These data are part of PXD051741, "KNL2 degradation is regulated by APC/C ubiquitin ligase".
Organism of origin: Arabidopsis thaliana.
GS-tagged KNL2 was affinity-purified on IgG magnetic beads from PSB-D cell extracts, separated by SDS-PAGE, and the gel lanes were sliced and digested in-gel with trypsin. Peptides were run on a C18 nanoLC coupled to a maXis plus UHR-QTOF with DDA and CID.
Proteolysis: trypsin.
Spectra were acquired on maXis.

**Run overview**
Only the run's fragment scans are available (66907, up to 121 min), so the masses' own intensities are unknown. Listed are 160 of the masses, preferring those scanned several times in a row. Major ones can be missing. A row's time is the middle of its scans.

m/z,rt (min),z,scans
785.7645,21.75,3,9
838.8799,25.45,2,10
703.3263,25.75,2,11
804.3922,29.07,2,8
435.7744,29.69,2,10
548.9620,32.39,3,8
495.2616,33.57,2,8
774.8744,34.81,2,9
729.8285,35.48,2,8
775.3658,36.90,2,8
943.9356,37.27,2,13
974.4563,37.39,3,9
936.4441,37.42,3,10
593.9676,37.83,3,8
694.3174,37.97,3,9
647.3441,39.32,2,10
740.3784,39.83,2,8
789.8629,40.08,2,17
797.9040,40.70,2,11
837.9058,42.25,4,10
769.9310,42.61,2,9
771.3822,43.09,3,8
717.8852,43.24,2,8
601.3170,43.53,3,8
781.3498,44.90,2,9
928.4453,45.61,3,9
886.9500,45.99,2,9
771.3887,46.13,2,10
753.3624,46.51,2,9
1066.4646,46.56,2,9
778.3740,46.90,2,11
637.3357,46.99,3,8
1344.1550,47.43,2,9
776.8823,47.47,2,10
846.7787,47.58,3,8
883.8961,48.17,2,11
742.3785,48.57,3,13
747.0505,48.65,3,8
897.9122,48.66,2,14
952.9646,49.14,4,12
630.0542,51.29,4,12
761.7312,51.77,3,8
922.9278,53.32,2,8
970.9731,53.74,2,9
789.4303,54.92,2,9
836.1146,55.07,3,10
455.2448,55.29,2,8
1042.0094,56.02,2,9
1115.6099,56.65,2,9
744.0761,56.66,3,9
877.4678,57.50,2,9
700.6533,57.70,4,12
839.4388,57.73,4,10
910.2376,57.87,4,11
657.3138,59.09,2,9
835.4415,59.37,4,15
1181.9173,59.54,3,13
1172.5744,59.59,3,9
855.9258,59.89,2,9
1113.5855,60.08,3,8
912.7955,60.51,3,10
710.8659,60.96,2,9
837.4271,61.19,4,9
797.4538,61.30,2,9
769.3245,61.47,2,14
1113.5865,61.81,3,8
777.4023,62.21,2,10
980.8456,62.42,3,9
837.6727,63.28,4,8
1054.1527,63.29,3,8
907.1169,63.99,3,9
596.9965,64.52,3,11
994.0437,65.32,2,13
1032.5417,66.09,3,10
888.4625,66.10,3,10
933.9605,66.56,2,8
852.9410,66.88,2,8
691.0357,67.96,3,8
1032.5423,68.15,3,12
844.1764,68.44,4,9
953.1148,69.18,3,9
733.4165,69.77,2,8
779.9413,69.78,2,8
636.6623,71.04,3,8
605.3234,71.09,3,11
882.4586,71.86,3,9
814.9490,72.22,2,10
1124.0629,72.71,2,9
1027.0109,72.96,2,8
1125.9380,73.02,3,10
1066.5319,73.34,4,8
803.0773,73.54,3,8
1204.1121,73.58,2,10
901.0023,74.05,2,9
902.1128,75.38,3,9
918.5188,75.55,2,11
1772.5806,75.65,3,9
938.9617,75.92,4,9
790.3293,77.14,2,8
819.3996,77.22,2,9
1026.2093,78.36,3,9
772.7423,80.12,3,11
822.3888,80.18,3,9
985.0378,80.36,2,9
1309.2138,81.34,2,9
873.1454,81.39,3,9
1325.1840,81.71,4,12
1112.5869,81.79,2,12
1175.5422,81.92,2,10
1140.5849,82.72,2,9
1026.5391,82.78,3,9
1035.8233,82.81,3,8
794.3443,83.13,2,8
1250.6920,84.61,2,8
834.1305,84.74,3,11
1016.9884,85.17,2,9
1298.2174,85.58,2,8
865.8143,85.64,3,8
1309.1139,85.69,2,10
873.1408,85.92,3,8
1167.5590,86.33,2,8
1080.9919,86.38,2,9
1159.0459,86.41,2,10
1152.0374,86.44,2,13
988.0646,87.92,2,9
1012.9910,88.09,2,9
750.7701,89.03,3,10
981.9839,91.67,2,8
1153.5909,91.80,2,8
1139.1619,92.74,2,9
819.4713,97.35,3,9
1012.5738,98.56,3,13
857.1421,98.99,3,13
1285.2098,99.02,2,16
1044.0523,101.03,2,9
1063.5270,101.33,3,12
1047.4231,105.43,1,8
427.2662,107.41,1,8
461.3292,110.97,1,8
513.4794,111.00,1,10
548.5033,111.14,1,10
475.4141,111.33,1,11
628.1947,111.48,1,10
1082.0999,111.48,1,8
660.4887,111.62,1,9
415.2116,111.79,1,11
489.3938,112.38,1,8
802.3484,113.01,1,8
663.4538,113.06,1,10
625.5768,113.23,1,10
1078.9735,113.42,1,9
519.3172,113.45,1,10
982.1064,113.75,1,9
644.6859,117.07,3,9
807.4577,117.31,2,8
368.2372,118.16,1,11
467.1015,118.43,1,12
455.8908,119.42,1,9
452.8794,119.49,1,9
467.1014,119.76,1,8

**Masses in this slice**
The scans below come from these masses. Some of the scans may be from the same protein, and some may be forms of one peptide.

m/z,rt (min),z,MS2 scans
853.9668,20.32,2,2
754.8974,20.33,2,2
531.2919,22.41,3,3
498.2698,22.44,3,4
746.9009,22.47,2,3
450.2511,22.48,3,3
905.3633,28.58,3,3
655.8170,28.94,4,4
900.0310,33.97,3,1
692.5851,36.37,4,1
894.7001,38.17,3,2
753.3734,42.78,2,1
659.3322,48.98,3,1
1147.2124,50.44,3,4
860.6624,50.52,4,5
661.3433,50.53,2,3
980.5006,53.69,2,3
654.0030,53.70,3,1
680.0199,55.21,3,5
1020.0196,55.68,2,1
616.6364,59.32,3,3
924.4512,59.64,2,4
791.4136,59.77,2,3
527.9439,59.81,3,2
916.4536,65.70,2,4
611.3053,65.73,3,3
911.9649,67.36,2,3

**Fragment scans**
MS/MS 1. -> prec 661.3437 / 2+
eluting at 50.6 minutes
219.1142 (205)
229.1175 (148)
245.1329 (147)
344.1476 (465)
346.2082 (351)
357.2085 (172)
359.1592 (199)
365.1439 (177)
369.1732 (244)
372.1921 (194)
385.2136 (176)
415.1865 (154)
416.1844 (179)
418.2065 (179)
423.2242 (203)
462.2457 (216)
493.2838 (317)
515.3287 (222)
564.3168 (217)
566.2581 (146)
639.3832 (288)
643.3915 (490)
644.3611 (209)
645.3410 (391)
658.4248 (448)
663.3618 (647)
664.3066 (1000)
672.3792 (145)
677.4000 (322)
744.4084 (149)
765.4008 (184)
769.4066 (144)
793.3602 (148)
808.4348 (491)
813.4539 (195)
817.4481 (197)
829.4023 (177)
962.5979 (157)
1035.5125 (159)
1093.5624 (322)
Best hit: VEDAVMLAFAQK (prob. 99%)
From: Coiled-coil protein (AN1_LOCUS23109, A0A654G420)
Explained peaks: 808.4348 y7, 344.1476 b3, 346.2082 y3, 1093.5624 y10, 677.4000 y6, 493.2838 y4, 564.3168 y5, 418.2065 internal AFAQ, 829.4023 b8, 415.1865 b4, 229.1175 b2

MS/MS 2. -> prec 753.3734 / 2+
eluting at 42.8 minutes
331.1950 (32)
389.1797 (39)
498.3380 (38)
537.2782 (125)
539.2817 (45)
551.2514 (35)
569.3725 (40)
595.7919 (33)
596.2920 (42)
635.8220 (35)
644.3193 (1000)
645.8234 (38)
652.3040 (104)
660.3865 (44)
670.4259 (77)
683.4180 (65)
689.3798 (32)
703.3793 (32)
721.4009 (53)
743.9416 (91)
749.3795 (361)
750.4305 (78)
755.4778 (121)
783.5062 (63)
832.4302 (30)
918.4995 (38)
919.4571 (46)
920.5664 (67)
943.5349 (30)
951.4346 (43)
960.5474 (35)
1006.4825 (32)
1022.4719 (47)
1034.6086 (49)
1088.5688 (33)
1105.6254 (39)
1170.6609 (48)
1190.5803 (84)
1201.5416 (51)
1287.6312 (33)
Best hit: FAPPSSGPIN[+0.9840]GSFAR (prob. 90%)
From: Coiled-coil protein (AN1_LOCUS23109, A0A654G420)
Explained peaks: 644.3193 y13++, 537.2782 y5, 652.3040 y6, 1190.5803 y12, 919.4571 y9, 539.2817 internal PSSGPI, 596.2920 y12++ 13C, 1287.6312 y13, 595.7919 y12++

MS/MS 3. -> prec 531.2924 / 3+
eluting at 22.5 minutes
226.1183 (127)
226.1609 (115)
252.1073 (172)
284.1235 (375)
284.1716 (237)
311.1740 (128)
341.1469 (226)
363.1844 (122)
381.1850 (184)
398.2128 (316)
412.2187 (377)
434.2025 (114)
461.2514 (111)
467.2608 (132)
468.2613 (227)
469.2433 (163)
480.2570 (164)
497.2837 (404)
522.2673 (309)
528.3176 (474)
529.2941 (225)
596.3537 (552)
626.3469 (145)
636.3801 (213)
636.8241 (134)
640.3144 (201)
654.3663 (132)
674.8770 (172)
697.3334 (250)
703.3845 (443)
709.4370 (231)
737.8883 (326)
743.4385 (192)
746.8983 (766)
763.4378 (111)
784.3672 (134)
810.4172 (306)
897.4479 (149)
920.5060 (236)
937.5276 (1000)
Best hit: VSGPGEKPMIVVNHK (prob. 99%)
From: Heat shock 70 kDa protein 4 (HSP70-4, Q9LHA8)
Explained peaks: 937.5276 y8, 746.8983 y14++, 596.3537 y5, 703.3845 y13++, 497.2837 y4, 412.2187 internal PGEK, 284.1235 internal PGE, 737.8883 y14-H2O++, 398.2128 y3, 284.1716 y2, 920.5060 y8-NH3, 709.4370 y6, 341.1469 internal GPGE, 640.3144 internal PGEKPM, 381.1850 y3-NH3, 674.8770 y12++, 252.1073 internal NH, 480.2570 y4-NH3, 626.3469 y11++, 654.3663 internal PMIVVN, 226.1183 b3-H2O

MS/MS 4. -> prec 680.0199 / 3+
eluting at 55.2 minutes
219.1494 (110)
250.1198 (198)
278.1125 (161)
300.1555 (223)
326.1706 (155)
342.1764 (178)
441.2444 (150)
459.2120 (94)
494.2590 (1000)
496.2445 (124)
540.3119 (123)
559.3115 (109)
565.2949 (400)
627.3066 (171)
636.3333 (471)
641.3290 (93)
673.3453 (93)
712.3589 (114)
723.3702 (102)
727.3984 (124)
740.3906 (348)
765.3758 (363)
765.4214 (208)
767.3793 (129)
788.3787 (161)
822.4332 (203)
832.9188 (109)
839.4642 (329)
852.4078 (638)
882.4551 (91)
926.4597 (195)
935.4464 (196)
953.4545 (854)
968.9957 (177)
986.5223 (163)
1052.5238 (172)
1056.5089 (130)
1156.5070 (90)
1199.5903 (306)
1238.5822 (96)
Best hit: AEVVNNLVFVTSEAAPYSK (prob. 99%)
From: Starch synthase 1, chloroplastic/amyloplastic (SS1, Q9FNF2)
Explained peaks: 494.2590 y4, 953.4545 y9, 852.4078 y8, 636.3333 y6, 565.2949 y5, 765.3758 y7, 740.3906 b7, 839.4642 b8, 1199.5903 y11, 300.1555 b3, 822.4332 b8-NH3, 935.4464 y9-H2O, 342.1764 internal NNL, 1052.5238 y10, 627.3066 b6, 986.5223 b9, 441.2444 internal VNNL, 723.3702 b7-NH3

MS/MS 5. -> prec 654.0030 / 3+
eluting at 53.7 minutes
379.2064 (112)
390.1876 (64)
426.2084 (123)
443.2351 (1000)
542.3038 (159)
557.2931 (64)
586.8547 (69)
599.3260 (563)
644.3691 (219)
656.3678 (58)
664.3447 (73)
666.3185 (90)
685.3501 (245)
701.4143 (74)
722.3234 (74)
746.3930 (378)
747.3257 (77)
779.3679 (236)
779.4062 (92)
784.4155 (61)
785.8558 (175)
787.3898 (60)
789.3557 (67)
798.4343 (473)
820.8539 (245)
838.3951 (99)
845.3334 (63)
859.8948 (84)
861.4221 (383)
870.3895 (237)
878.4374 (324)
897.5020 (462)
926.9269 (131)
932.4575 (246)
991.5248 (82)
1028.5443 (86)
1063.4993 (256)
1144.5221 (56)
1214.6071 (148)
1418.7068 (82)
Best hit: KEAIDQIVMADFGVPGNR (prob. 99%)
From: Starch synthase 1, chloroplastic/amyloplastic (SS1, Q9FNF2)
Explained peaks: 443.2351 y4, 599.3260 y6, 798.4343 b7, 897.5020 b8, 861.4221 y8, 746.3930 y7, 1063.4993 y10, 932.4575 y9, 685.3501 b6, 542.3038 y5, 1214.6071 b11, 426.2084 y4-NH3, 1028.5443 b9, 1418.7068 b13, 557.2931 b5

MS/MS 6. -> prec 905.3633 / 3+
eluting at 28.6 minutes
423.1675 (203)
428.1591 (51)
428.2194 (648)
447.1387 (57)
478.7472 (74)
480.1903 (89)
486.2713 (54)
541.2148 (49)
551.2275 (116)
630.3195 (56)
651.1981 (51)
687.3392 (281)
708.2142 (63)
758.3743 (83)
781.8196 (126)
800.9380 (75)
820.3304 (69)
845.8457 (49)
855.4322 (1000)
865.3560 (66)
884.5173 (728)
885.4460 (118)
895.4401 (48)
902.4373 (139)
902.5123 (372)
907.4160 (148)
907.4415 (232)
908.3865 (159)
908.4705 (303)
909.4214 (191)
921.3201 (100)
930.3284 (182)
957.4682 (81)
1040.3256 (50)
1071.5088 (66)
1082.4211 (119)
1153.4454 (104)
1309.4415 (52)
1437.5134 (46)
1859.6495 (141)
Best hit: MYQGAGPDM[+15.9949]GGAGGM[+15.9949]DDDTPAGGSGGAGPK (prob. 90%)
From: Heat shock 70 kDa protein 4 (HSP70-4, Q9LHA8)
Explained peaks: 855.4322 y11, 428.2194 y11++, 687.3392 y9, 423.1675 b3, 1859.6495 b19, 781.8196 y18++, 1082.4211 y25++, 551.2275 b5, 480.1903 b4, 758.3743 y10, 478.7472 y12++, 820.3304 b8, 865.3560 y21-H2O++, 1071.5088 y13, 447.1387 internal DDDT, 630.3195 y8, 486.2713 y6, 845.8457 y20++

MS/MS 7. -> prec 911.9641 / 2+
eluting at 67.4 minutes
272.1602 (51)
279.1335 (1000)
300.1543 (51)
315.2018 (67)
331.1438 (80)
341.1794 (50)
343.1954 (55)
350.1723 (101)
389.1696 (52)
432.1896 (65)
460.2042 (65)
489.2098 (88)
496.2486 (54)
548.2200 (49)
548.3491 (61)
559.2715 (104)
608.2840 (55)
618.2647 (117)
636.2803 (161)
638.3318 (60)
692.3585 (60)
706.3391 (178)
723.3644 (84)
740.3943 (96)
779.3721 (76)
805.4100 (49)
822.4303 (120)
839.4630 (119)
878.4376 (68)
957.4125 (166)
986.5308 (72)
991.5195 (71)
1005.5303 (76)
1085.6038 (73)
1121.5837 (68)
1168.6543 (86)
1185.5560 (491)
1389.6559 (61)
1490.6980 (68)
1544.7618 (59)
Against scan 4, the neutral mass is about 215.12 Da lighter. Recurring here: scan 4's b3, b7, b8 and b9. Shifted by that mass: that scan's y4 to 279.1335 (y2 here), y5 to 350.1723 (y3 here).
Best hit: AEVVNNLVFVTSEAAPY (prob. 90%)
From: Starch synthase 1, chloroplastic/amyloplastic (SS1, Q9FNF2)
Explained peaks: 279.1335 y2, 822.4303 b8-NH3, 839.4630 b8, 350.1723 y3, 740.3943 b7, 723.3644 b7-NH3, 1085.6038 b10, 986.5308 b9, 389.1696 internal TSEA, 300.1543 b3, 272.1602 a3

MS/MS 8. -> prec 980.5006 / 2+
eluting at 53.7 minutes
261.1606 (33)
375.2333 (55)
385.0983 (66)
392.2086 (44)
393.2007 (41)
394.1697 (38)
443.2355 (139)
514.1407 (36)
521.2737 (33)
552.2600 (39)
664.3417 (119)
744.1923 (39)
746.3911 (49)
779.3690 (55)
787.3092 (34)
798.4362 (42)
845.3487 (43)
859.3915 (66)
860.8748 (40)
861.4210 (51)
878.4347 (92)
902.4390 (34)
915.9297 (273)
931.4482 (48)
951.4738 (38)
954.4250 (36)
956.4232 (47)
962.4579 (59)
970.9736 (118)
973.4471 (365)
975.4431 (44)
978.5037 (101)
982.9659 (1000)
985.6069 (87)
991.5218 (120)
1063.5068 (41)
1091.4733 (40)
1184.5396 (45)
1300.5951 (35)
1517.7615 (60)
The same neutral mass as scan 5, at another charge and at about the same time. Shared peaks include scan 5's b7, y4, y7, y8 and y10.
Best hit: KEAIDQIVMADFGVPGNR (prob. 90%)
From: Starch synthase 1, chloroplastic/amyloplastic (SS1, Q9FNF2)
Explained peaks: 443.2355 y4, 1517.7615 b14, 861.4210 y8, 746.3911 y7, 798.4362 b7, 1063.5068 y10

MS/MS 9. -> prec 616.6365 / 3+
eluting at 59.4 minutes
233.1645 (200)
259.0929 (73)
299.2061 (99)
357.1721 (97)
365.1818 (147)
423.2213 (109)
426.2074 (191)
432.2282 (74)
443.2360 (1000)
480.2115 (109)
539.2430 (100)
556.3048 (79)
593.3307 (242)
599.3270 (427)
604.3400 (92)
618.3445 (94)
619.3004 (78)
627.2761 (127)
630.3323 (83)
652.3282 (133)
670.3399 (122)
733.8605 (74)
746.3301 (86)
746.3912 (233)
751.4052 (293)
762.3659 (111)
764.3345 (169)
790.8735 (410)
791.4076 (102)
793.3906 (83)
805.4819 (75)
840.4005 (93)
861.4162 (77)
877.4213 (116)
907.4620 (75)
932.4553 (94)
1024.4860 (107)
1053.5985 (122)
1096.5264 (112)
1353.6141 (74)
Compared with scan 8, this peptide measures about 112.10 Da lighter. Shared peaks include that scan's y4, y7 and y8.
Best hit: EAIDQIVM[+15.9949]ADFGVPGNR (prob. 90%)
From: Starch synthase 1, chloroplastic/amyloplastic (SS1, Q9FNF2)
Explained peaks: 443.2360 y4, 599.3270 y6, 751.4052 b7-H2O, 746.3912 y7, 426.2074 y4-NH3, 365.1818 y7-NH3++, 652.3282 b6-H2O, 670.3399 b6, 539.2430 b5-H2O, 932.4553 y9, 861.4162 y8

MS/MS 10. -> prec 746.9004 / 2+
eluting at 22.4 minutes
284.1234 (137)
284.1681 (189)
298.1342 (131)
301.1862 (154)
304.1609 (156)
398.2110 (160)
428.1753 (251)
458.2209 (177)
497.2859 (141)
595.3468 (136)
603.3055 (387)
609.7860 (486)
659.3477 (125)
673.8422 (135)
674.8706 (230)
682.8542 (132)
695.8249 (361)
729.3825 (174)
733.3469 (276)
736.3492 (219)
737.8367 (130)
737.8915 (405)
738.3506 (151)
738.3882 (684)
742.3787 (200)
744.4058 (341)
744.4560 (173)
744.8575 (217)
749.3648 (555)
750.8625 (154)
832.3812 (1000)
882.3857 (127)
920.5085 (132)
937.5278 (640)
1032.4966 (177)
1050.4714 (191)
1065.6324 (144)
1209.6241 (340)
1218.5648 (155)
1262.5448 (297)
Compared with scan 3, this peptide measures about 99.07 Da lighter. Recurring here: that scan's y2, y3, y4, y8 and y12++.
Best hit: SGPGEKPMIVVNHK (prob. 99%)
From: Heat shock 70 kDa protein 4 (HSP70-4, Q9LHA8)
Explained peaks: 738.3882 precursor-NH3++, 937.5278 y8, 737.8915 precursor-H2O++, 1209.6241 b12, 428.1753 b5, 674.8706 y12++, 284.1681 y2, 398.2110 y3, 1065.6324 y9, 497.2859 y4, 284.1234 internal PGE, 673.8422 b13++, 920.5085 y8-NH3

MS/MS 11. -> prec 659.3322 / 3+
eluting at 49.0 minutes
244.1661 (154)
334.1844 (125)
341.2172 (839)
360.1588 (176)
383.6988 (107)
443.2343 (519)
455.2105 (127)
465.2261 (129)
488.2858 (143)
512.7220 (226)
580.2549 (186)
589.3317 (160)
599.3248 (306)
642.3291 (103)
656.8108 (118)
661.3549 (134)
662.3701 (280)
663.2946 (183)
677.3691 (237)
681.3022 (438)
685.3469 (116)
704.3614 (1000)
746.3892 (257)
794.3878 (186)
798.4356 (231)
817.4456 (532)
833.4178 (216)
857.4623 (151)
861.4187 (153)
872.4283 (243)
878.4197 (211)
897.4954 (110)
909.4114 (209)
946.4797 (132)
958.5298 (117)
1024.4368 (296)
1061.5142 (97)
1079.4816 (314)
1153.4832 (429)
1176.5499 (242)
Against scan 5, the neutral mass is about 15.99 Da heavier. Shared peaks include that scan's b6, b7, b8, y4, y6, y7 and y8. Moved by the same mass: that scan's y10 to 1079.4816.
Best hit: KEAIDQIVM[+15.9949]ADFGVPGNR (prob. 90%)
From: Starch synthase 1, chloroplastic/amyloplastic (SS1, Q9FNF2)
Explained peaks: 341.2172 internal QIV, 443.2343 y4, 1079.4816 y10, 599.3248 y6, 746.3892 y7, 798.4356 b7, 861.4187 y8, 685.3469 b6, 897.4954 b8

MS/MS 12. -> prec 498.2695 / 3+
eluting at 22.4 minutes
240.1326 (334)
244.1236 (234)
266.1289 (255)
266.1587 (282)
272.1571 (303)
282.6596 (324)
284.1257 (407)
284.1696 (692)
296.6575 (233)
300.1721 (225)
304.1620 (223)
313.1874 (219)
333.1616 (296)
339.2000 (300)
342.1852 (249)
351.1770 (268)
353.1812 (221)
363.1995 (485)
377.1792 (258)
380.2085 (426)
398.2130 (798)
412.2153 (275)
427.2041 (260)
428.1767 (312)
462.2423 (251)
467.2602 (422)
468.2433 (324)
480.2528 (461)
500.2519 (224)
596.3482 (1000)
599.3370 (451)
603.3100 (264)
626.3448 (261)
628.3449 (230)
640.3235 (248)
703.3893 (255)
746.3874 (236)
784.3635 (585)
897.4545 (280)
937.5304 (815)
Same neutral mass as scan 10, in a different charge state and at about the same time. The peaks in common include scan 10's b5, y2, y3 and y8.
Best hit: SGPGEKPMIVVNHK (prob. 99%)
From: Heat shock 70 kDa protein 4 (HSP70-4, Q9LHA8)
Explained peaks: 596.3482 y5, 937.5304 y8, 398.2130 y3, 284.1696 y2, 784.3635 b8, 480.2528 y4-NH3, 284.1257 internal PGE, 428.1767 b5, 266.1587 y2-H2O, 897.4545 b9, 412.2153 internal PGEK, 351.1770 internal VNH, 626.3448 y11++, 703.3893 y13++, 342.1852 internal PMI, 313.1874 internal VVN

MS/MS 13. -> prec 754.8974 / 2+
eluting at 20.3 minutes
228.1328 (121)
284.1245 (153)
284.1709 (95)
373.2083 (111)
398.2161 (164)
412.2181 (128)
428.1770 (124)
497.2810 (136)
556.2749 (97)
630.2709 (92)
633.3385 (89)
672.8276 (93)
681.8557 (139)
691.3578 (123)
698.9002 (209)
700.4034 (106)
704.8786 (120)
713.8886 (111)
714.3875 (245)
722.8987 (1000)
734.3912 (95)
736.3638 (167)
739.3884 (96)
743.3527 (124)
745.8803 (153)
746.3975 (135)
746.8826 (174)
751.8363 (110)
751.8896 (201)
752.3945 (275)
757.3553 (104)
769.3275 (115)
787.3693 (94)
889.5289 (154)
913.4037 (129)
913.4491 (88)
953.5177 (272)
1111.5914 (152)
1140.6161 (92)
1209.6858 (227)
Compared with scan 12, this peptide measures about 15.99 Da heavier. The peaks in common include scan 12's b5, y2 and y3. Moved by the same mass: that scan's b9 to 913.4491, y8 to 953.5177.
Best hit: SGPGEKPM[+15.9949]IVVNHK (prob. 99%)
From: Heat shock 70 kDa protein 4 (HSP70-4, Q9LHA8)
Explained peaks: 722.8987 precursor-CH4SO++, 953.5177 y8, 736.3638 b8-CH4SO, 398.2161 y3, 889.5289 y8-CH4SO, 284.1245 internal PGE, 745.8803 precursor-H2O++, 1111.5914 b11, 681.8557 b13++, 497.2810 y4, 746.3975 precursor-NH3++, 412.2181 internal PGEK, 428.1770 b5, 556.2749 b6, 284.1709 y2, 672.8276 b13-H2O++, 913.4491 b9

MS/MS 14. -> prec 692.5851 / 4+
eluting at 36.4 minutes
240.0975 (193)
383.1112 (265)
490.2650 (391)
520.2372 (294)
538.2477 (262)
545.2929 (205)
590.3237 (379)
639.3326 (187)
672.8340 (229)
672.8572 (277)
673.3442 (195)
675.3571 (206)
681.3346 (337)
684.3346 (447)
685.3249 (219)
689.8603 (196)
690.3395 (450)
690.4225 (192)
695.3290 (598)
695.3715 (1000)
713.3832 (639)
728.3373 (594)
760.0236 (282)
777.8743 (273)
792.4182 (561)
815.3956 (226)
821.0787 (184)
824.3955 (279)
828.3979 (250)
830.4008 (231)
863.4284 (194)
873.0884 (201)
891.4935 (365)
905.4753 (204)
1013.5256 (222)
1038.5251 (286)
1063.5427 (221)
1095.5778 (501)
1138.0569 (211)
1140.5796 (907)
Best hit: FQLTPPGDQQTVSTSTGEITHHEEK (prob. 60%)
From: Starch synthase 1, chloroplastic/amyloplastic (SS1, Q9FNF2), if the peptide is right
Explained peaks: 695.3290 y19+++, 728.3373 y13++, 490.2650 b4, 760.0236 y21+++, 777.8743 y14++, 828.3979 y15++

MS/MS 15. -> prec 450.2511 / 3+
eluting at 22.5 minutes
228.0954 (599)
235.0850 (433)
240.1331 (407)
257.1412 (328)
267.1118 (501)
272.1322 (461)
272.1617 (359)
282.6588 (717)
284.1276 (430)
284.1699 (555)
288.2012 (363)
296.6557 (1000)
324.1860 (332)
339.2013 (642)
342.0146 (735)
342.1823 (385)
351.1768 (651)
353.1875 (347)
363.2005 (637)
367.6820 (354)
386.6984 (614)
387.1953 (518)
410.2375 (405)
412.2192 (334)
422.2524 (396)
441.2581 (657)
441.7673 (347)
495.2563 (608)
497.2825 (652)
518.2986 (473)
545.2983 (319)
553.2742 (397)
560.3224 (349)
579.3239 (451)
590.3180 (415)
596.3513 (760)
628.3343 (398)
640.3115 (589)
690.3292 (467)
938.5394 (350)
Relative to scan 10, the neutral mass is about 144.05 Da lighter. Recurring here: that scan's y2 and y4. Shifted by that mass: scan 10's b5 to 284.1276 (b3 here).
Best hit: PGEKPMIVVNHK (prob. 99%)
From: Heat shock 70 kDa protein 4 (HSP70-4, Q9LHA8)
Explained peaks: 596.3513 y5, 497.2825 y4, 640.3115 b6, 284.1699 y2, 579.3239 y5-NH3, 284.1276 b3, 412.2192 b4

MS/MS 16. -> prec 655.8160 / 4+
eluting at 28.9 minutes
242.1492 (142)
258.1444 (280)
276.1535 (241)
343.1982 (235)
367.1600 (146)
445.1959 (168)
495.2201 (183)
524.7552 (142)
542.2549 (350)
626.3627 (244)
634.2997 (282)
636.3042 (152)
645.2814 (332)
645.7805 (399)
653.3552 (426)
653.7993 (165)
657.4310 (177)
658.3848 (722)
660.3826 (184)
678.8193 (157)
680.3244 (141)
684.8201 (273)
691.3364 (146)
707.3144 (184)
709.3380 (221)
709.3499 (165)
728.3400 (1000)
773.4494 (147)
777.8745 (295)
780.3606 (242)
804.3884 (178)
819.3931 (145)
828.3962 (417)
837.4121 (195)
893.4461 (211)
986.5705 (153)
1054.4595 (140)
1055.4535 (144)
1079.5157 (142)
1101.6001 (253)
Best hit: QLTPPGDQQTVSTSTGEITHHEEK (prob. 99%)
From: Starch synthase 1, chloroplastic/amyloplastic (SS1, Q9FNF2)
Explained peaks: 728.3400 y13++, 828.3962 y15++, 542.2549 y4, 777.8745 y14++, 634.2997 y11++, 258.1444 y2-H2O, 684.8201 y12++, 780.3606 y6, 276.1535 y2, 343.1982 b3, 893.4461 y7, 837.4121 b8, 495.2201 internal PPGDQ, 709.3499 b7, 367.1600 internal PPGD, 691.3364 b7-H2O, 819.3931 b8-H2O, 1079.5157 y9, 242.1492 b2

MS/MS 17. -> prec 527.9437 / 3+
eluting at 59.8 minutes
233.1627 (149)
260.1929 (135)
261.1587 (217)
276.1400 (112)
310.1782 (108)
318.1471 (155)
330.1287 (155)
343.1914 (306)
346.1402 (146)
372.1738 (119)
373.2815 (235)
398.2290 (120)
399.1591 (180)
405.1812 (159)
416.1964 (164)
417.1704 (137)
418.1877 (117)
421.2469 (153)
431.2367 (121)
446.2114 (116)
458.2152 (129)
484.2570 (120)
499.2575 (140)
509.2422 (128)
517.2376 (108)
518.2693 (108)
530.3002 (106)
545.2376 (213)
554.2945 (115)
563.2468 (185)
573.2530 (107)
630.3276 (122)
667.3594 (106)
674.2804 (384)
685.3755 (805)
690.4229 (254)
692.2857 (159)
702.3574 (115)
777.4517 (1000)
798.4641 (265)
Best hit: QFSAEEISSMVLIK (prob. 90%)
From: Heat shock 70 kDa protein 4 (HSP70-4, Q9LHA8)
Explained peaks: 777.4517 y7, 674.2804 b6-H2O, 690.4229 y6, 373.2815 y3, 545.2376 b5-H2O, 563.2468 b5, 416.1964 b4-H2O, 692.2857 b6, 405.1812 internal SSMV, 318.1471 internal SMV, 330.1287 internal AEE, 346.1402 b3-NH3, 417.1704 b4-NH3, 260.1929 y2, 372.1738 internal EEI

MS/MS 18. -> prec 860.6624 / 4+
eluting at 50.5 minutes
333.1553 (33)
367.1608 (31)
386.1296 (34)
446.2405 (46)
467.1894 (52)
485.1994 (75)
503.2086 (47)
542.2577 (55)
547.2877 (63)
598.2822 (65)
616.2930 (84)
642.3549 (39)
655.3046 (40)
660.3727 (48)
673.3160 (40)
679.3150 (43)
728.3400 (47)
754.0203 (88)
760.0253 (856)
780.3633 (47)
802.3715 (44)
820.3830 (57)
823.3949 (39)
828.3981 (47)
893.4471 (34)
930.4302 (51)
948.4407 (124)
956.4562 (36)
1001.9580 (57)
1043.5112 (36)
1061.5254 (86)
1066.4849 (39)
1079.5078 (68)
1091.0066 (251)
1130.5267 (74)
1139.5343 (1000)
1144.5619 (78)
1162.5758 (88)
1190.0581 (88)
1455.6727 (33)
Against scan 16, the neutral mass is about 819.39 Da heavier. Recurring here: scan 16's y4, y6, y7, y9, y13++ and y15++. Shifted by that mass: scan 16's b2 to 1061.5254 (b11 here), b3 to 1162.5758 (b12 here).
Best hit: DGSGSVLGFQLTPPGDQQTVSTSTGEITHHEEK (prob. 99%)
From: Starch synthase 1, chloroplastic/amyloplastic (SS1, Q9FNF2)
Explained peaks: 1139.5343 y21++, 760.0253 y21+++, 1091.0066 y20++, 948.4407 b10, 1162.5758 b12, 1190.0581 y22++, 1061.5254 b11, 616.2930 b7, 1144.5619 b12-H2O, 485.1994 b6-H2O, 1130.5267 y21-H2O++, 1079.5078 y9, 598.2822 b7-H2O, 820.3830 b9, 542.2577 y4, 930.4302 b10-H2O, 728.3400 y13++, 780.3633 y6, 828.3981 y15++, 503.2086 b6, 446.2405 internal LGFQ, 802.3715 b9-H2O, 679.3150 y5, 655.3046 b8-H2O, 673.3160 b8, 956.4562 y17++, 1043.5112 b11-H2O, 386.1296 b5-H2O, 893.4471 y7, 1455.6727 y13, 333.1553 internal GFQ, 367.1608 internal PPGD

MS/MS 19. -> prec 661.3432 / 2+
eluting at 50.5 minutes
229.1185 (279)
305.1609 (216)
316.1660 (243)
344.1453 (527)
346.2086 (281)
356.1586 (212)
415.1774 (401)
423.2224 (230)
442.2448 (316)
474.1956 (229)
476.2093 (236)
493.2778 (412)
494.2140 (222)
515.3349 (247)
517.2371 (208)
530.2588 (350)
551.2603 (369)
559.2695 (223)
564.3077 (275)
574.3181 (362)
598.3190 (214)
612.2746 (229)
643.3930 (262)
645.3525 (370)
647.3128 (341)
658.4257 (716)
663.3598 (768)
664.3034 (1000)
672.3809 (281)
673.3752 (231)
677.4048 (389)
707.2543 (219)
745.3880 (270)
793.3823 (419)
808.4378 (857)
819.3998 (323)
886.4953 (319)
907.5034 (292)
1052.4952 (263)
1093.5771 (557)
The same precursor as scan 1 and at about the same time. Recurring here: that scan's b3, b4, y3, y4, y5, y6, y7 and y10.
Best hit: VEDAVMLAFAQK (prob. 99%)
From: Coiled-coil protein (AN1_LOCUS23109, A0A654G420)
Explained peaks: 808.4378 y7, 1093.5771 y10, 344.1453 b3, 493.2778 y4, 415.1774 b4, 677.4048 y6, 907.5034 y8, 346.2086 y3, 229.1185 b2, 564.3077 y5

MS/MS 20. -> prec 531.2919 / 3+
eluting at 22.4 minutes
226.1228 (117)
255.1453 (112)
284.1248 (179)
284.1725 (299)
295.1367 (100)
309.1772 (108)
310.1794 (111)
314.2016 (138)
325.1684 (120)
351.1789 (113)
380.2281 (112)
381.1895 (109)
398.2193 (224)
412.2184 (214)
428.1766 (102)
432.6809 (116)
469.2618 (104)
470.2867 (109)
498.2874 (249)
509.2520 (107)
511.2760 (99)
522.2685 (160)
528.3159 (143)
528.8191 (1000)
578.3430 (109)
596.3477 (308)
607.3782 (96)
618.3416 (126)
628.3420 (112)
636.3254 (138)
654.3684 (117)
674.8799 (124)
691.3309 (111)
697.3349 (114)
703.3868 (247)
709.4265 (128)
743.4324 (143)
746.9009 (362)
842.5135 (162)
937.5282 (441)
The same precursor as scan 3 and at about the same time. Recurring here: scan 3's y2, y3, y5, y6, y8, y12++, y13++ and y14++.
Best hit: VSGPGEKPMIVVNHK (prob. 99%)
From: Heat shock 70 kDa protein 4 (HSP70-4, Q9LHA8)
Explained peaks: 937.5282 y8, 746.9009 y14++, 596.3477 y5, 284.1725 y2, 703.3868 y13++, 398.2193 y3, 412.2184 internal PGEK, 284.1248 internal PGE, 709.4265 y6, 674.8799 y12++, 226.1228 b3-H2O, 654.3684 internal PMIVVN, 351.1789 internal VNH, 381.1895 y3-NH3, 469.2618 y8++

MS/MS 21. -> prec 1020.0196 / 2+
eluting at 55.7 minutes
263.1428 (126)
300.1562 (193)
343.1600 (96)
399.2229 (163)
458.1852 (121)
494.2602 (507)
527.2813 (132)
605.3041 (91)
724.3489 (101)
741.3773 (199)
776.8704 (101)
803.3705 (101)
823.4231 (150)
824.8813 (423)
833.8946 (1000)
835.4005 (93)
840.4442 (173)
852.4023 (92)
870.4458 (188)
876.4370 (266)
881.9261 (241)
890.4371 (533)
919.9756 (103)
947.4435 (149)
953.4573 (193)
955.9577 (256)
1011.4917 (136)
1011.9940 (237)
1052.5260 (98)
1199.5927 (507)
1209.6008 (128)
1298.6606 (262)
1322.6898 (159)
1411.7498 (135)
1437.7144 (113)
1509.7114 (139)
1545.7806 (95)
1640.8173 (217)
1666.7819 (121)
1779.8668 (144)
Compared with scan 4, this peptide measures about 0.99 Da heavier. Recurring here: scan 4's b3, y4, y8, y9, y10 and y11. Moved by the same mass: that scan's b7 to 741.3773, b8 to 840.4442.
Best hit: AEVVN[+0.9840]NLVFVTSEAAPYSK (prob. 75%) or AEVVNN[+0.9840]LVFVTSEAAPYSK (prob. 25%)
From: Starch synthase 1, chloroplastic/amyloplastic (SS1, Q9FNF2)
Explained peaks (first sequence): 494.2602 y4, 1199.5927 y11, 1298.6606 y12, 1640.8173 y15, 741.3773 b7, 953.4573 y9, 300.1562 b3, 870.4458 y16++, 840.4442 b8, 399.2229 b4, 823.4231 b8-NH3, 1411.7498 y13, 919.9756 y17++, 724.3489 b7-NH3, 1052.5260 y10, 343.1600 internal N[+0.9840]NL, 1545.7806 b15, 852.4023 y8

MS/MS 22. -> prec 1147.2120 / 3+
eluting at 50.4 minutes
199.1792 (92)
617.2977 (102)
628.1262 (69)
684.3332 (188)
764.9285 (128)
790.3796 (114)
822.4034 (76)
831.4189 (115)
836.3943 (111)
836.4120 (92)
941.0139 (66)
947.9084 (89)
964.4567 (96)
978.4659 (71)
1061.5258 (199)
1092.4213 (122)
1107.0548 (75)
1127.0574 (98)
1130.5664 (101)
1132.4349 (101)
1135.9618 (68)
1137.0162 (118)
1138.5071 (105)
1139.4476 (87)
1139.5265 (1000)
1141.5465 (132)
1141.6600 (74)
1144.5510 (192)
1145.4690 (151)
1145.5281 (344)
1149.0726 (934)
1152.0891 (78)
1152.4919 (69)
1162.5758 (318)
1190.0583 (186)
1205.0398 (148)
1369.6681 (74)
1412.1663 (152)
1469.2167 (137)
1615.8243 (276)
The same neutral mass as scan 18, in a different charge state and at about the same time. Recurring here: that scan's b11, b12, y21++ and y22++.
Best hit: DGSGSVLGFQLTPPGDQQTVSTSTGEITHHEEK (prob. 60%)
From: Starch synthase 1, chloroplastic/amyloplastic (SS1, Q9FNF2), if the peptide is right
Explained peaks: 1139.5265 y21++, 1162.5758 b12, 1061.5258 b11, 1190.0583 y22++, 1469.2167 y27++, 1141.5465 precursor-NH3+++

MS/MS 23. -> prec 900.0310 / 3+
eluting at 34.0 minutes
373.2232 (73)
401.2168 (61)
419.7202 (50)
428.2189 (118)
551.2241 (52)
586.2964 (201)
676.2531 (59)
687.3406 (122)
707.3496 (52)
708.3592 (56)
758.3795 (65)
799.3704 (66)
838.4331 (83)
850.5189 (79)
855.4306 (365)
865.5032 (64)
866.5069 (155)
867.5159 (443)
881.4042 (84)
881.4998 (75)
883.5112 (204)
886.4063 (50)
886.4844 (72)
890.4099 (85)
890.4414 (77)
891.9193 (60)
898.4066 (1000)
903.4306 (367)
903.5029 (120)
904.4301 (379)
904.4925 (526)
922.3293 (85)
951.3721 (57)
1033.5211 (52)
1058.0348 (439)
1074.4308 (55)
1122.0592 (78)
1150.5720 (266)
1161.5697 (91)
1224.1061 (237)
Best hit: MYQGAGPDMGGAGGM[+15.9949]DDDTPAGGSGGAGPK (prob. 50%) or MYQGAGPDM[+15.9949]GGAGGMDDDTPAGGSGGAGPK (prob. 10%)
From: Heat shock 70 kDa protein 4 (HSP70-4, Q9LHA8), if the peptide is right
Explained peaks (first sequence): 855.4306 y11, 687.3406 y9, 428.2189 y11++, 758.3795 y10, 951.3721 b9, 1074.4308 y25++, 551.2241 b5

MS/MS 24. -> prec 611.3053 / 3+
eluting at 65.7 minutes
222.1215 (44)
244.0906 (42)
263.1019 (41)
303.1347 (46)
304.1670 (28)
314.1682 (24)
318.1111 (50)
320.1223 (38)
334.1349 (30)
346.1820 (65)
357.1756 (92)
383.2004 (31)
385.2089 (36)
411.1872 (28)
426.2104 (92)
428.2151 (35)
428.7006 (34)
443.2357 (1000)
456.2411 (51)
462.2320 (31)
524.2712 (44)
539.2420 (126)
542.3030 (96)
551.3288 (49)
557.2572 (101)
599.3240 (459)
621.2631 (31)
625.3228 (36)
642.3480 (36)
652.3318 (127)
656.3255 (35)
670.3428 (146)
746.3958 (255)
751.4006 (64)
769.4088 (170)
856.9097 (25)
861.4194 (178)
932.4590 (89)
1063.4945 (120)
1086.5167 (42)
Relative to scan 9, this peptide measures about 15.99 Da lighter. Recurring here: that scan's b6, y4, y6, y7, y8 and y9.
Best hit: EAIDQIVMADFGVPGNR (prob. 99%)
From: Starch synthase 1, chloroplastic/amyloplastic (SS1, Q9FNF2)
Explained peaks: 443.2357 y4, 599.3240 y6, 746.3958 y7, 861.4194 y8, 769.4088 b7, 670.3428 b6, 652.3318 b6-H2O, 539.2420 b5-H2O, 1063.4945 y10, 557.2572 b5, 542.3030 y5, 426.2104 y4-NH3, 357.1756 internal IDQ, 932.4590 y9, 346.1820 y3, 751.4006 b7-H2O, 318.1111 internal MAD, 222.1215 y4++, 244.0906 internal DQ, 1086.5167 b10, 263.1019 internal DF, 320.1223 internal DFG, 642.3480 a6, 428.2151 internal AIDQ, 304.1670 internal FGV, 411.1872 b4-H2O, 314.1682 b3

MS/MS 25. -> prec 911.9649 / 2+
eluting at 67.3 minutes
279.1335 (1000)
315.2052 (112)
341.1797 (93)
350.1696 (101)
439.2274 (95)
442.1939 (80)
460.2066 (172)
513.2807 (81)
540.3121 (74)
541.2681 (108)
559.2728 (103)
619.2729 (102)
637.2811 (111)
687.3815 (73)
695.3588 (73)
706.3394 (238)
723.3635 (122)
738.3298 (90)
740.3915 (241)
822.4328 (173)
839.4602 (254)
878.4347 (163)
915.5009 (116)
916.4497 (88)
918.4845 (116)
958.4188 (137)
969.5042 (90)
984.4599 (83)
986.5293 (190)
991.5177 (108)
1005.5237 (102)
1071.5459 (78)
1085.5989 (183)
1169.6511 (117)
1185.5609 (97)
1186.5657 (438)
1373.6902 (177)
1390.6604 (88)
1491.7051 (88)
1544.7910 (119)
Same precursor as scan 7 and at about the same time. Shared peaks include scan 7's b7, b8, b9, b10, y2 and y3.
Best hit: AEVVNNLVFVTSEAAPY (prob. 90%)
From: Starch synthase 1, chloroplastic/amyloplastic (SS1, Q9FNF2)
Explained peaks: 279.1335 y2, 839.4602 b8, 740.3915 b7, 986.5293 b9, 1085.5989 b10, 822.4328 b8-NH3, 723.3635 b7-NH3, 1544.7910 b15, 637.2811 y6, 619.2729 y6-H2O, 350.1696 y3, 969.5042 b9-NH3, 738.3298 y7, 984.4599 y9

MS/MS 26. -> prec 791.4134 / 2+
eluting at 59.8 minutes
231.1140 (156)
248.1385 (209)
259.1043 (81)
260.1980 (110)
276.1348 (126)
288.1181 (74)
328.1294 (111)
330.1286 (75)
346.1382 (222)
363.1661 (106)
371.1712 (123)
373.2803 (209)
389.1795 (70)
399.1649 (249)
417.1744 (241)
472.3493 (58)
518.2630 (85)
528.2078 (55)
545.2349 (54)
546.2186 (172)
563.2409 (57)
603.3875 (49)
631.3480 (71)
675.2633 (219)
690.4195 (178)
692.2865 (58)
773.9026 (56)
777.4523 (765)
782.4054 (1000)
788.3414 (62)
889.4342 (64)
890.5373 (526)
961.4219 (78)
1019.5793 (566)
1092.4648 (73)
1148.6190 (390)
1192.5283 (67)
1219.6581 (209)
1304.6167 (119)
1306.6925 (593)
The same neutral mass as scan 17, at another charge and at about the same time. Shared peaks include that scan's b5, b6, y2, y3, y6 and y7.
Best hit: QFSAEEISSMVLIK (prob. 99%)
From: Heat shock 70 kDa protein 4 (HSP70-4, Q9LHA8)
Explained peaks: 782.4054 precursor-H2O++, 777.4523 y7, 1306.6925 y12, 1019.5793 y9, 890.5373 y8, 1148.6190 y10, 417.1744 b4-NH3, 346.1382 b3-NH3, 675.2633 b6-NH3, 373.2803 y3, 248.1385 a2, 1219.6581 y11, 690.4195 y6, 546.2186 b5-NH3, 231.1140 internal MV, 276.1348 b2, 1304.6167 b12-H2O, 260.1980 y2, 363.1661 b3, 259.1043 b2-NH3, 961.4219 b9-H2O, 330.1286 internal AEE, 288.1181 internal SAE, 1092.4648 b10-H2O, 1192.5283 b11-NH3, 788.3414 b7-NH3, 692.2865 b6, 472.3493 y4, 563.2409 b5, 545.2349 b5-H2O, 603.3875 y5

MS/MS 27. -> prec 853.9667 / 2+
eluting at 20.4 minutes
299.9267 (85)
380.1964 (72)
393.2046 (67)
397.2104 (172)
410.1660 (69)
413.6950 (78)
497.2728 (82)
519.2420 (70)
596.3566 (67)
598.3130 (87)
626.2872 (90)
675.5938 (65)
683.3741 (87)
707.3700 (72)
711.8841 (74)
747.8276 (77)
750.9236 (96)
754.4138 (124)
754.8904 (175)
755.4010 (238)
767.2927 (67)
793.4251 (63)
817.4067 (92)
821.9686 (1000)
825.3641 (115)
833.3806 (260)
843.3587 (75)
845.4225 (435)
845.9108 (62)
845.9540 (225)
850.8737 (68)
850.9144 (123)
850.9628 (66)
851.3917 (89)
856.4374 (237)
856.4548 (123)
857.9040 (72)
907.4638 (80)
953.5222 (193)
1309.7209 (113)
Relative to scan 13, the neutral mass is about 198.14 Da heavier. Recurring here: that scan's y8. Moved by the same mass: that scan's b6 to 754.4138 (b8 here), b11 to 1309.7209 (b13 here), y3 to 596.3566 (y5 here).
Best hit: VVSGPGEKPM[+15.9949]IVVNHK (prob. 90%)
From: Heat shock 70 kDa protein 4 (HSP70-4, Q9LHA8)
Explained peaks: 821.9686 precursor-CH4SO++, 953.5222 y8, 754.8904 y14++, 754.4138 b8, 856.4548 y7, 1309.7209 b13, 497.2728 b6, 596.3566 y5

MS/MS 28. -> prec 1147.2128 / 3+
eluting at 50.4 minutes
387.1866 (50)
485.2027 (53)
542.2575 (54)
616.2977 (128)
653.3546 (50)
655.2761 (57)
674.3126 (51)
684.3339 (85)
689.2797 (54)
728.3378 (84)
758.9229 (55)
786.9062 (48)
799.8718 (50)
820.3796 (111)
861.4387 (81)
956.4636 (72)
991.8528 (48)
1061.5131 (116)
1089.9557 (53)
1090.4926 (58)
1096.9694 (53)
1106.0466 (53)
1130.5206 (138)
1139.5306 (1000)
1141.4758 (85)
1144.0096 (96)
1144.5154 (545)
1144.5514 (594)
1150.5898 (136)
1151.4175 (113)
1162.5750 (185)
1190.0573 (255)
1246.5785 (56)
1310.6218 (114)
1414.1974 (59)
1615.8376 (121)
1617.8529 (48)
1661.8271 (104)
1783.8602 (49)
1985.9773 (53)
Same neutral mass as scan 18, at another charge and at about the same time. The peaks in common include that scan's b9, b11, b12, y4, y13++, y17++, y21++ and y22++.
Best hit: DGSGSVLGFQLTPPGDQQTVSTSTGEITHHEEK (prob. 90%)
From: Starch synthase 1, chloroplastic/amyloplastic (SS1, Q9FNF2)
Explained peaks: 1139.5306 y21++, 1144.5514 b12-H2O, 1190.0573 y22++, 1162.5750 b12, 1130.5206 y21-H2O++, 616.2977 b7, 1061.5131 b11, 1310.6218 y24++, 820.3796 b9, 728.3378 y13++, 956.4636 y17++, 1246.5785 y23++, 542.2575 y4, 485.2027 b6-H2O, 387.1866 y3-H2O, 1783.8602 y16

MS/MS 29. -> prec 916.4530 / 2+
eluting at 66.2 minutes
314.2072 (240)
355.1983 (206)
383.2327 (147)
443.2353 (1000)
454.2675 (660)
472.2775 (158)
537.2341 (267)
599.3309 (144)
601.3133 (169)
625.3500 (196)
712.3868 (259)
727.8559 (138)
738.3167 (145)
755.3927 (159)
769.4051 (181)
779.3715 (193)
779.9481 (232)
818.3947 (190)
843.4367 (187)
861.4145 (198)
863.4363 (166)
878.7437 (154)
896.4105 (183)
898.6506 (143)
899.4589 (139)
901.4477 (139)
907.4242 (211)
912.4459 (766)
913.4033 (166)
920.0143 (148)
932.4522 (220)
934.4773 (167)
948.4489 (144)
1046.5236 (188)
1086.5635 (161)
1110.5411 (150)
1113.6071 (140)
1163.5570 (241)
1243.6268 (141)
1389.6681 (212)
The same neutral mass as scan 24, in a different charge state and at about the same time. Shared peaks include that scan's b7, y4, y6, y8 and y9.
Best hit: EAIDQIVMADFGVPGNR (prob. 90%)
From: Starch synthase 1, chloroplastic/amyloplastic (SS1, Q9FNF2)
Explained peaks: 443.2353 y4, 932.4522 y9, 1389.6681 b13, 861.4145 y8, 769.4051 b7, 599.3309 y6

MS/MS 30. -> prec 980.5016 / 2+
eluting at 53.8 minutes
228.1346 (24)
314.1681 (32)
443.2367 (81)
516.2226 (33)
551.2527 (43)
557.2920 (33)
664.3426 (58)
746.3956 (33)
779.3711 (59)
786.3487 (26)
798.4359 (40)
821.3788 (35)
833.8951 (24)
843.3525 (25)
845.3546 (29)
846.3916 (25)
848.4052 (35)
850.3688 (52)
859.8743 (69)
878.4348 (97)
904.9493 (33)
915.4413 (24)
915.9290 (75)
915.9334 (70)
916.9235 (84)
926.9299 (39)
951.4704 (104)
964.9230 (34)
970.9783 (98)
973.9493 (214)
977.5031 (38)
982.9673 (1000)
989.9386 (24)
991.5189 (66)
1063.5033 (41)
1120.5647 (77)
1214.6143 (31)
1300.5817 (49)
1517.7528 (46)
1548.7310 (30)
The same neutral mass as scan 5, in a different charge state and at about the same time. Shared peaks include that scan's b5, b7, b11, y4, y7 and y10.
Best hit: KEAIDQIVMADFGVPGNR (prob. 90%)
From: Starch synthase 1, chloroplastic/amyloplastic (SS1, Q9FNF2)
Explained peaks: 443.2367 y4, 1517.7528 b14, 1063.5033 y10, 798.4359 b7, 746.3956 y7, 557.2920 b5, 1214.6143 b11, 915.4413 y9-NH3

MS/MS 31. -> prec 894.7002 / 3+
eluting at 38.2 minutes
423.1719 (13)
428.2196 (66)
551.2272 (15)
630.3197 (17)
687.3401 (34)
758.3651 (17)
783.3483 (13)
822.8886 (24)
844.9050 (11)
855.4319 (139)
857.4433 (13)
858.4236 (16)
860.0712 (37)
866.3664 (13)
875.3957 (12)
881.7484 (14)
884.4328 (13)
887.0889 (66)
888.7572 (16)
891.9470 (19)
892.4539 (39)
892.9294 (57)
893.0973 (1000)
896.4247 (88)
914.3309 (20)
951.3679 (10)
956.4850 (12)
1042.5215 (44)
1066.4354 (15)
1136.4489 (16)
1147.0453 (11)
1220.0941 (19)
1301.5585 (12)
Against scan 6, this peptide measures about 31.99 Da lighter. Recurring here: scan 6's b3, b5, y8, y9, y11 and y11++. Shifted by that mass, divided by the ion's charge: that scan's y25++ to 1066.4354.
Best hit: MYQGAGPDMGGAGGMDDDTPAGGSGGAGPK (prob. 90%)
From: Heat shock 70 kDa protein 4 (HSP70-4, Q9LHA8)
Explained peaks: 855.4319 y11, 428.2196 y11++, 687.3401 y9, 630.3197 y8, 1136.4489 b12, 1066.4354 y25++, 551.2272 b5, 423.1719 b3, 866.3664 y21++, 956.4850 y12, 1301.5585 y15, 951.3679 b9

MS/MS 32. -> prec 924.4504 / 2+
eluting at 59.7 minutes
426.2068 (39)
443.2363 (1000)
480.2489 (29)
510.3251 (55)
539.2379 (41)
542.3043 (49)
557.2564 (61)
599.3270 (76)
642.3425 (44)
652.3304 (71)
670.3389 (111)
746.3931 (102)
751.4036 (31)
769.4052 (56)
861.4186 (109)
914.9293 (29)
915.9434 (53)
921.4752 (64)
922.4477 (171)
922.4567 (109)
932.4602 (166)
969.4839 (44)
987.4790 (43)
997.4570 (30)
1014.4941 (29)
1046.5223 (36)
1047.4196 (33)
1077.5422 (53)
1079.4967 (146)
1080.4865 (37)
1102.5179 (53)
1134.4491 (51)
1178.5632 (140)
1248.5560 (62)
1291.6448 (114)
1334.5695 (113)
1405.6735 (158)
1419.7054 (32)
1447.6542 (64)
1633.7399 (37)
The same neutral mass as scan 9, in a different charge state and at about the same time. Recurring here: scan 9's b6, y4, y6, y7, y8 and y9.
Best hit: EAIDQIVM[+15.9949]ADFGVPGNR (prob. 99%)
From: Starch synthase 1, chloroplastic/amyloplastic (SS1, Q9FNF2)
Explained peaks: 443.2363 y4, 932.4602 y9, 1405.6735 b13, 1079.4967 y10, 1178.5632 y11, 1291.6448 y12, 670.3389 b6, 861.4186 y8, 746.3931 y7, 599.3270 y6, 652.3304 b6-H2O, 557.2564 b5, 769.4052 b7, 915.9434 precursor-NH3++, 1102.5179 b10, 542.3043 y5, 642.3425 a6, 987.4790 b9, 426.2068 y4-NH3, 1419.7054 y13, 751.4036 b7-H2O

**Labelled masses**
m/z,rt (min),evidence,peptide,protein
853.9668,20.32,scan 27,VVSGPGEKPM[+15.9949]IVVNHK,HSP70-4
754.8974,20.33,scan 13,SGPGEKPM[+15.9949]IVVNHK,HSP70-4
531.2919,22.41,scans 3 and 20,VSGPGEKPMIVVNHK,HSP70-4
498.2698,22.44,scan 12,SGPGEKPMIVVNHK,HSP70-4
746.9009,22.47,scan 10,SGPGEKPMIVVNHK,HSP70-4
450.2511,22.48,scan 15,PGEKPMIVVNHK,HSP70-4
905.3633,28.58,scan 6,MYQGAGPDM[+15.9949]GGAGGM[+15.9949]DDDTPAGGSGGAGPK,HSP70-4
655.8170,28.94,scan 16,QLTPPGDQQTVSTSTGEITHHEEK,SS1
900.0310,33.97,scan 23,MYQGAGPDMGGAGGM[+15.9949]DDDTPAGGSGGAGPK (only a guess),"HSP70-4, if the peptide is right"
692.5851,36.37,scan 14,FQLTPPGDQQTVSTSTGEITHHEEK (uncertain),"SS1, if the peptide is right"
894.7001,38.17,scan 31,MYQGAGPDMGGAGGMDDDTPAGGSGGAGPK,HSP70-4
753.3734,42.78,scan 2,FAPPSSGPIN[+0.9840]GSFAR,Coiled-coil protein (A0A654G420)
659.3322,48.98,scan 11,KEAIDQIVM[+15.9949]ADFGVPGNR,SS1
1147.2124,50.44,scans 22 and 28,DGSGSVLGFQLTPPGDQQTVSTSTGEITHHEEK,SS1
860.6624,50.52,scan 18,DGSGSVLGFQLTPPGDQQTVSTSTGEITHHEEK,SS1
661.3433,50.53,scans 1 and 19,VEDAVMLAFAQK,Coiled-coil protein (A0A654G420)
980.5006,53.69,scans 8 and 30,KEAIDQIVMADFGVPGNR,SS1
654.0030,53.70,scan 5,KEAIDQIVMADFGVPGNR,SS1
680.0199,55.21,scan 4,AEVVNNLVFVTSEAAPYSK,SS1
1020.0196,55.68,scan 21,AEVVN[+0.9840]NLVFVTSEAAPYSK (site uncertain),SS1
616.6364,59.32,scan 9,EAIDQIVM[+15.9949]ADFGVPGNR,SS1
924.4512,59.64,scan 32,EAIDQIVM[+15.9949]ADFGVPGNR,SS1
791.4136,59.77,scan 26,QFSAEEISSMVLIK,HSP70-4
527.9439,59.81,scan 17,QFSAEEISSMVLIK,HSP70-4
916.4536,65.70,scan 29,EAIDQIVMADFGVPGNR,SS1
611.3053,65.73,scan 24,EAIDQIVMADFGVPGNR,SS1
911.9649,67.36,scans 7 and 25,AEVVNNLVFVTSEAAPY,SS1

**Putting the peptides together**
- Scans 1, 2 and 19: 2 peptides of Coiled-coil protein (AN1_LOCUS23109, A0A654G420). These scans cover residues 85-99 and 415-426 of its 550 residues.
- Scans 3, 6, 10, 12, 13, 15, 17, 20, 26, 27 and 31: 6 peptides of Heat shock 70 kDa protein 4 (HSP70-4, Q9LHA8). These scans cover residues 97-112, 117-130 and 616-645 of its 650 residues. Scan 23 may belong here too.
- Scans 4, 5, 7, 8, 9, 11, 16, 18, 21, 24, 25, 28, 29, 30 and 32: 6 peptides of Starch synthase 1, chloroplastic/amyloplastic (SS1, Q9FNF2). These scans cover residues 72-122 and 138-156 of its 652 residues. Scans 14 and 22 may belong here too.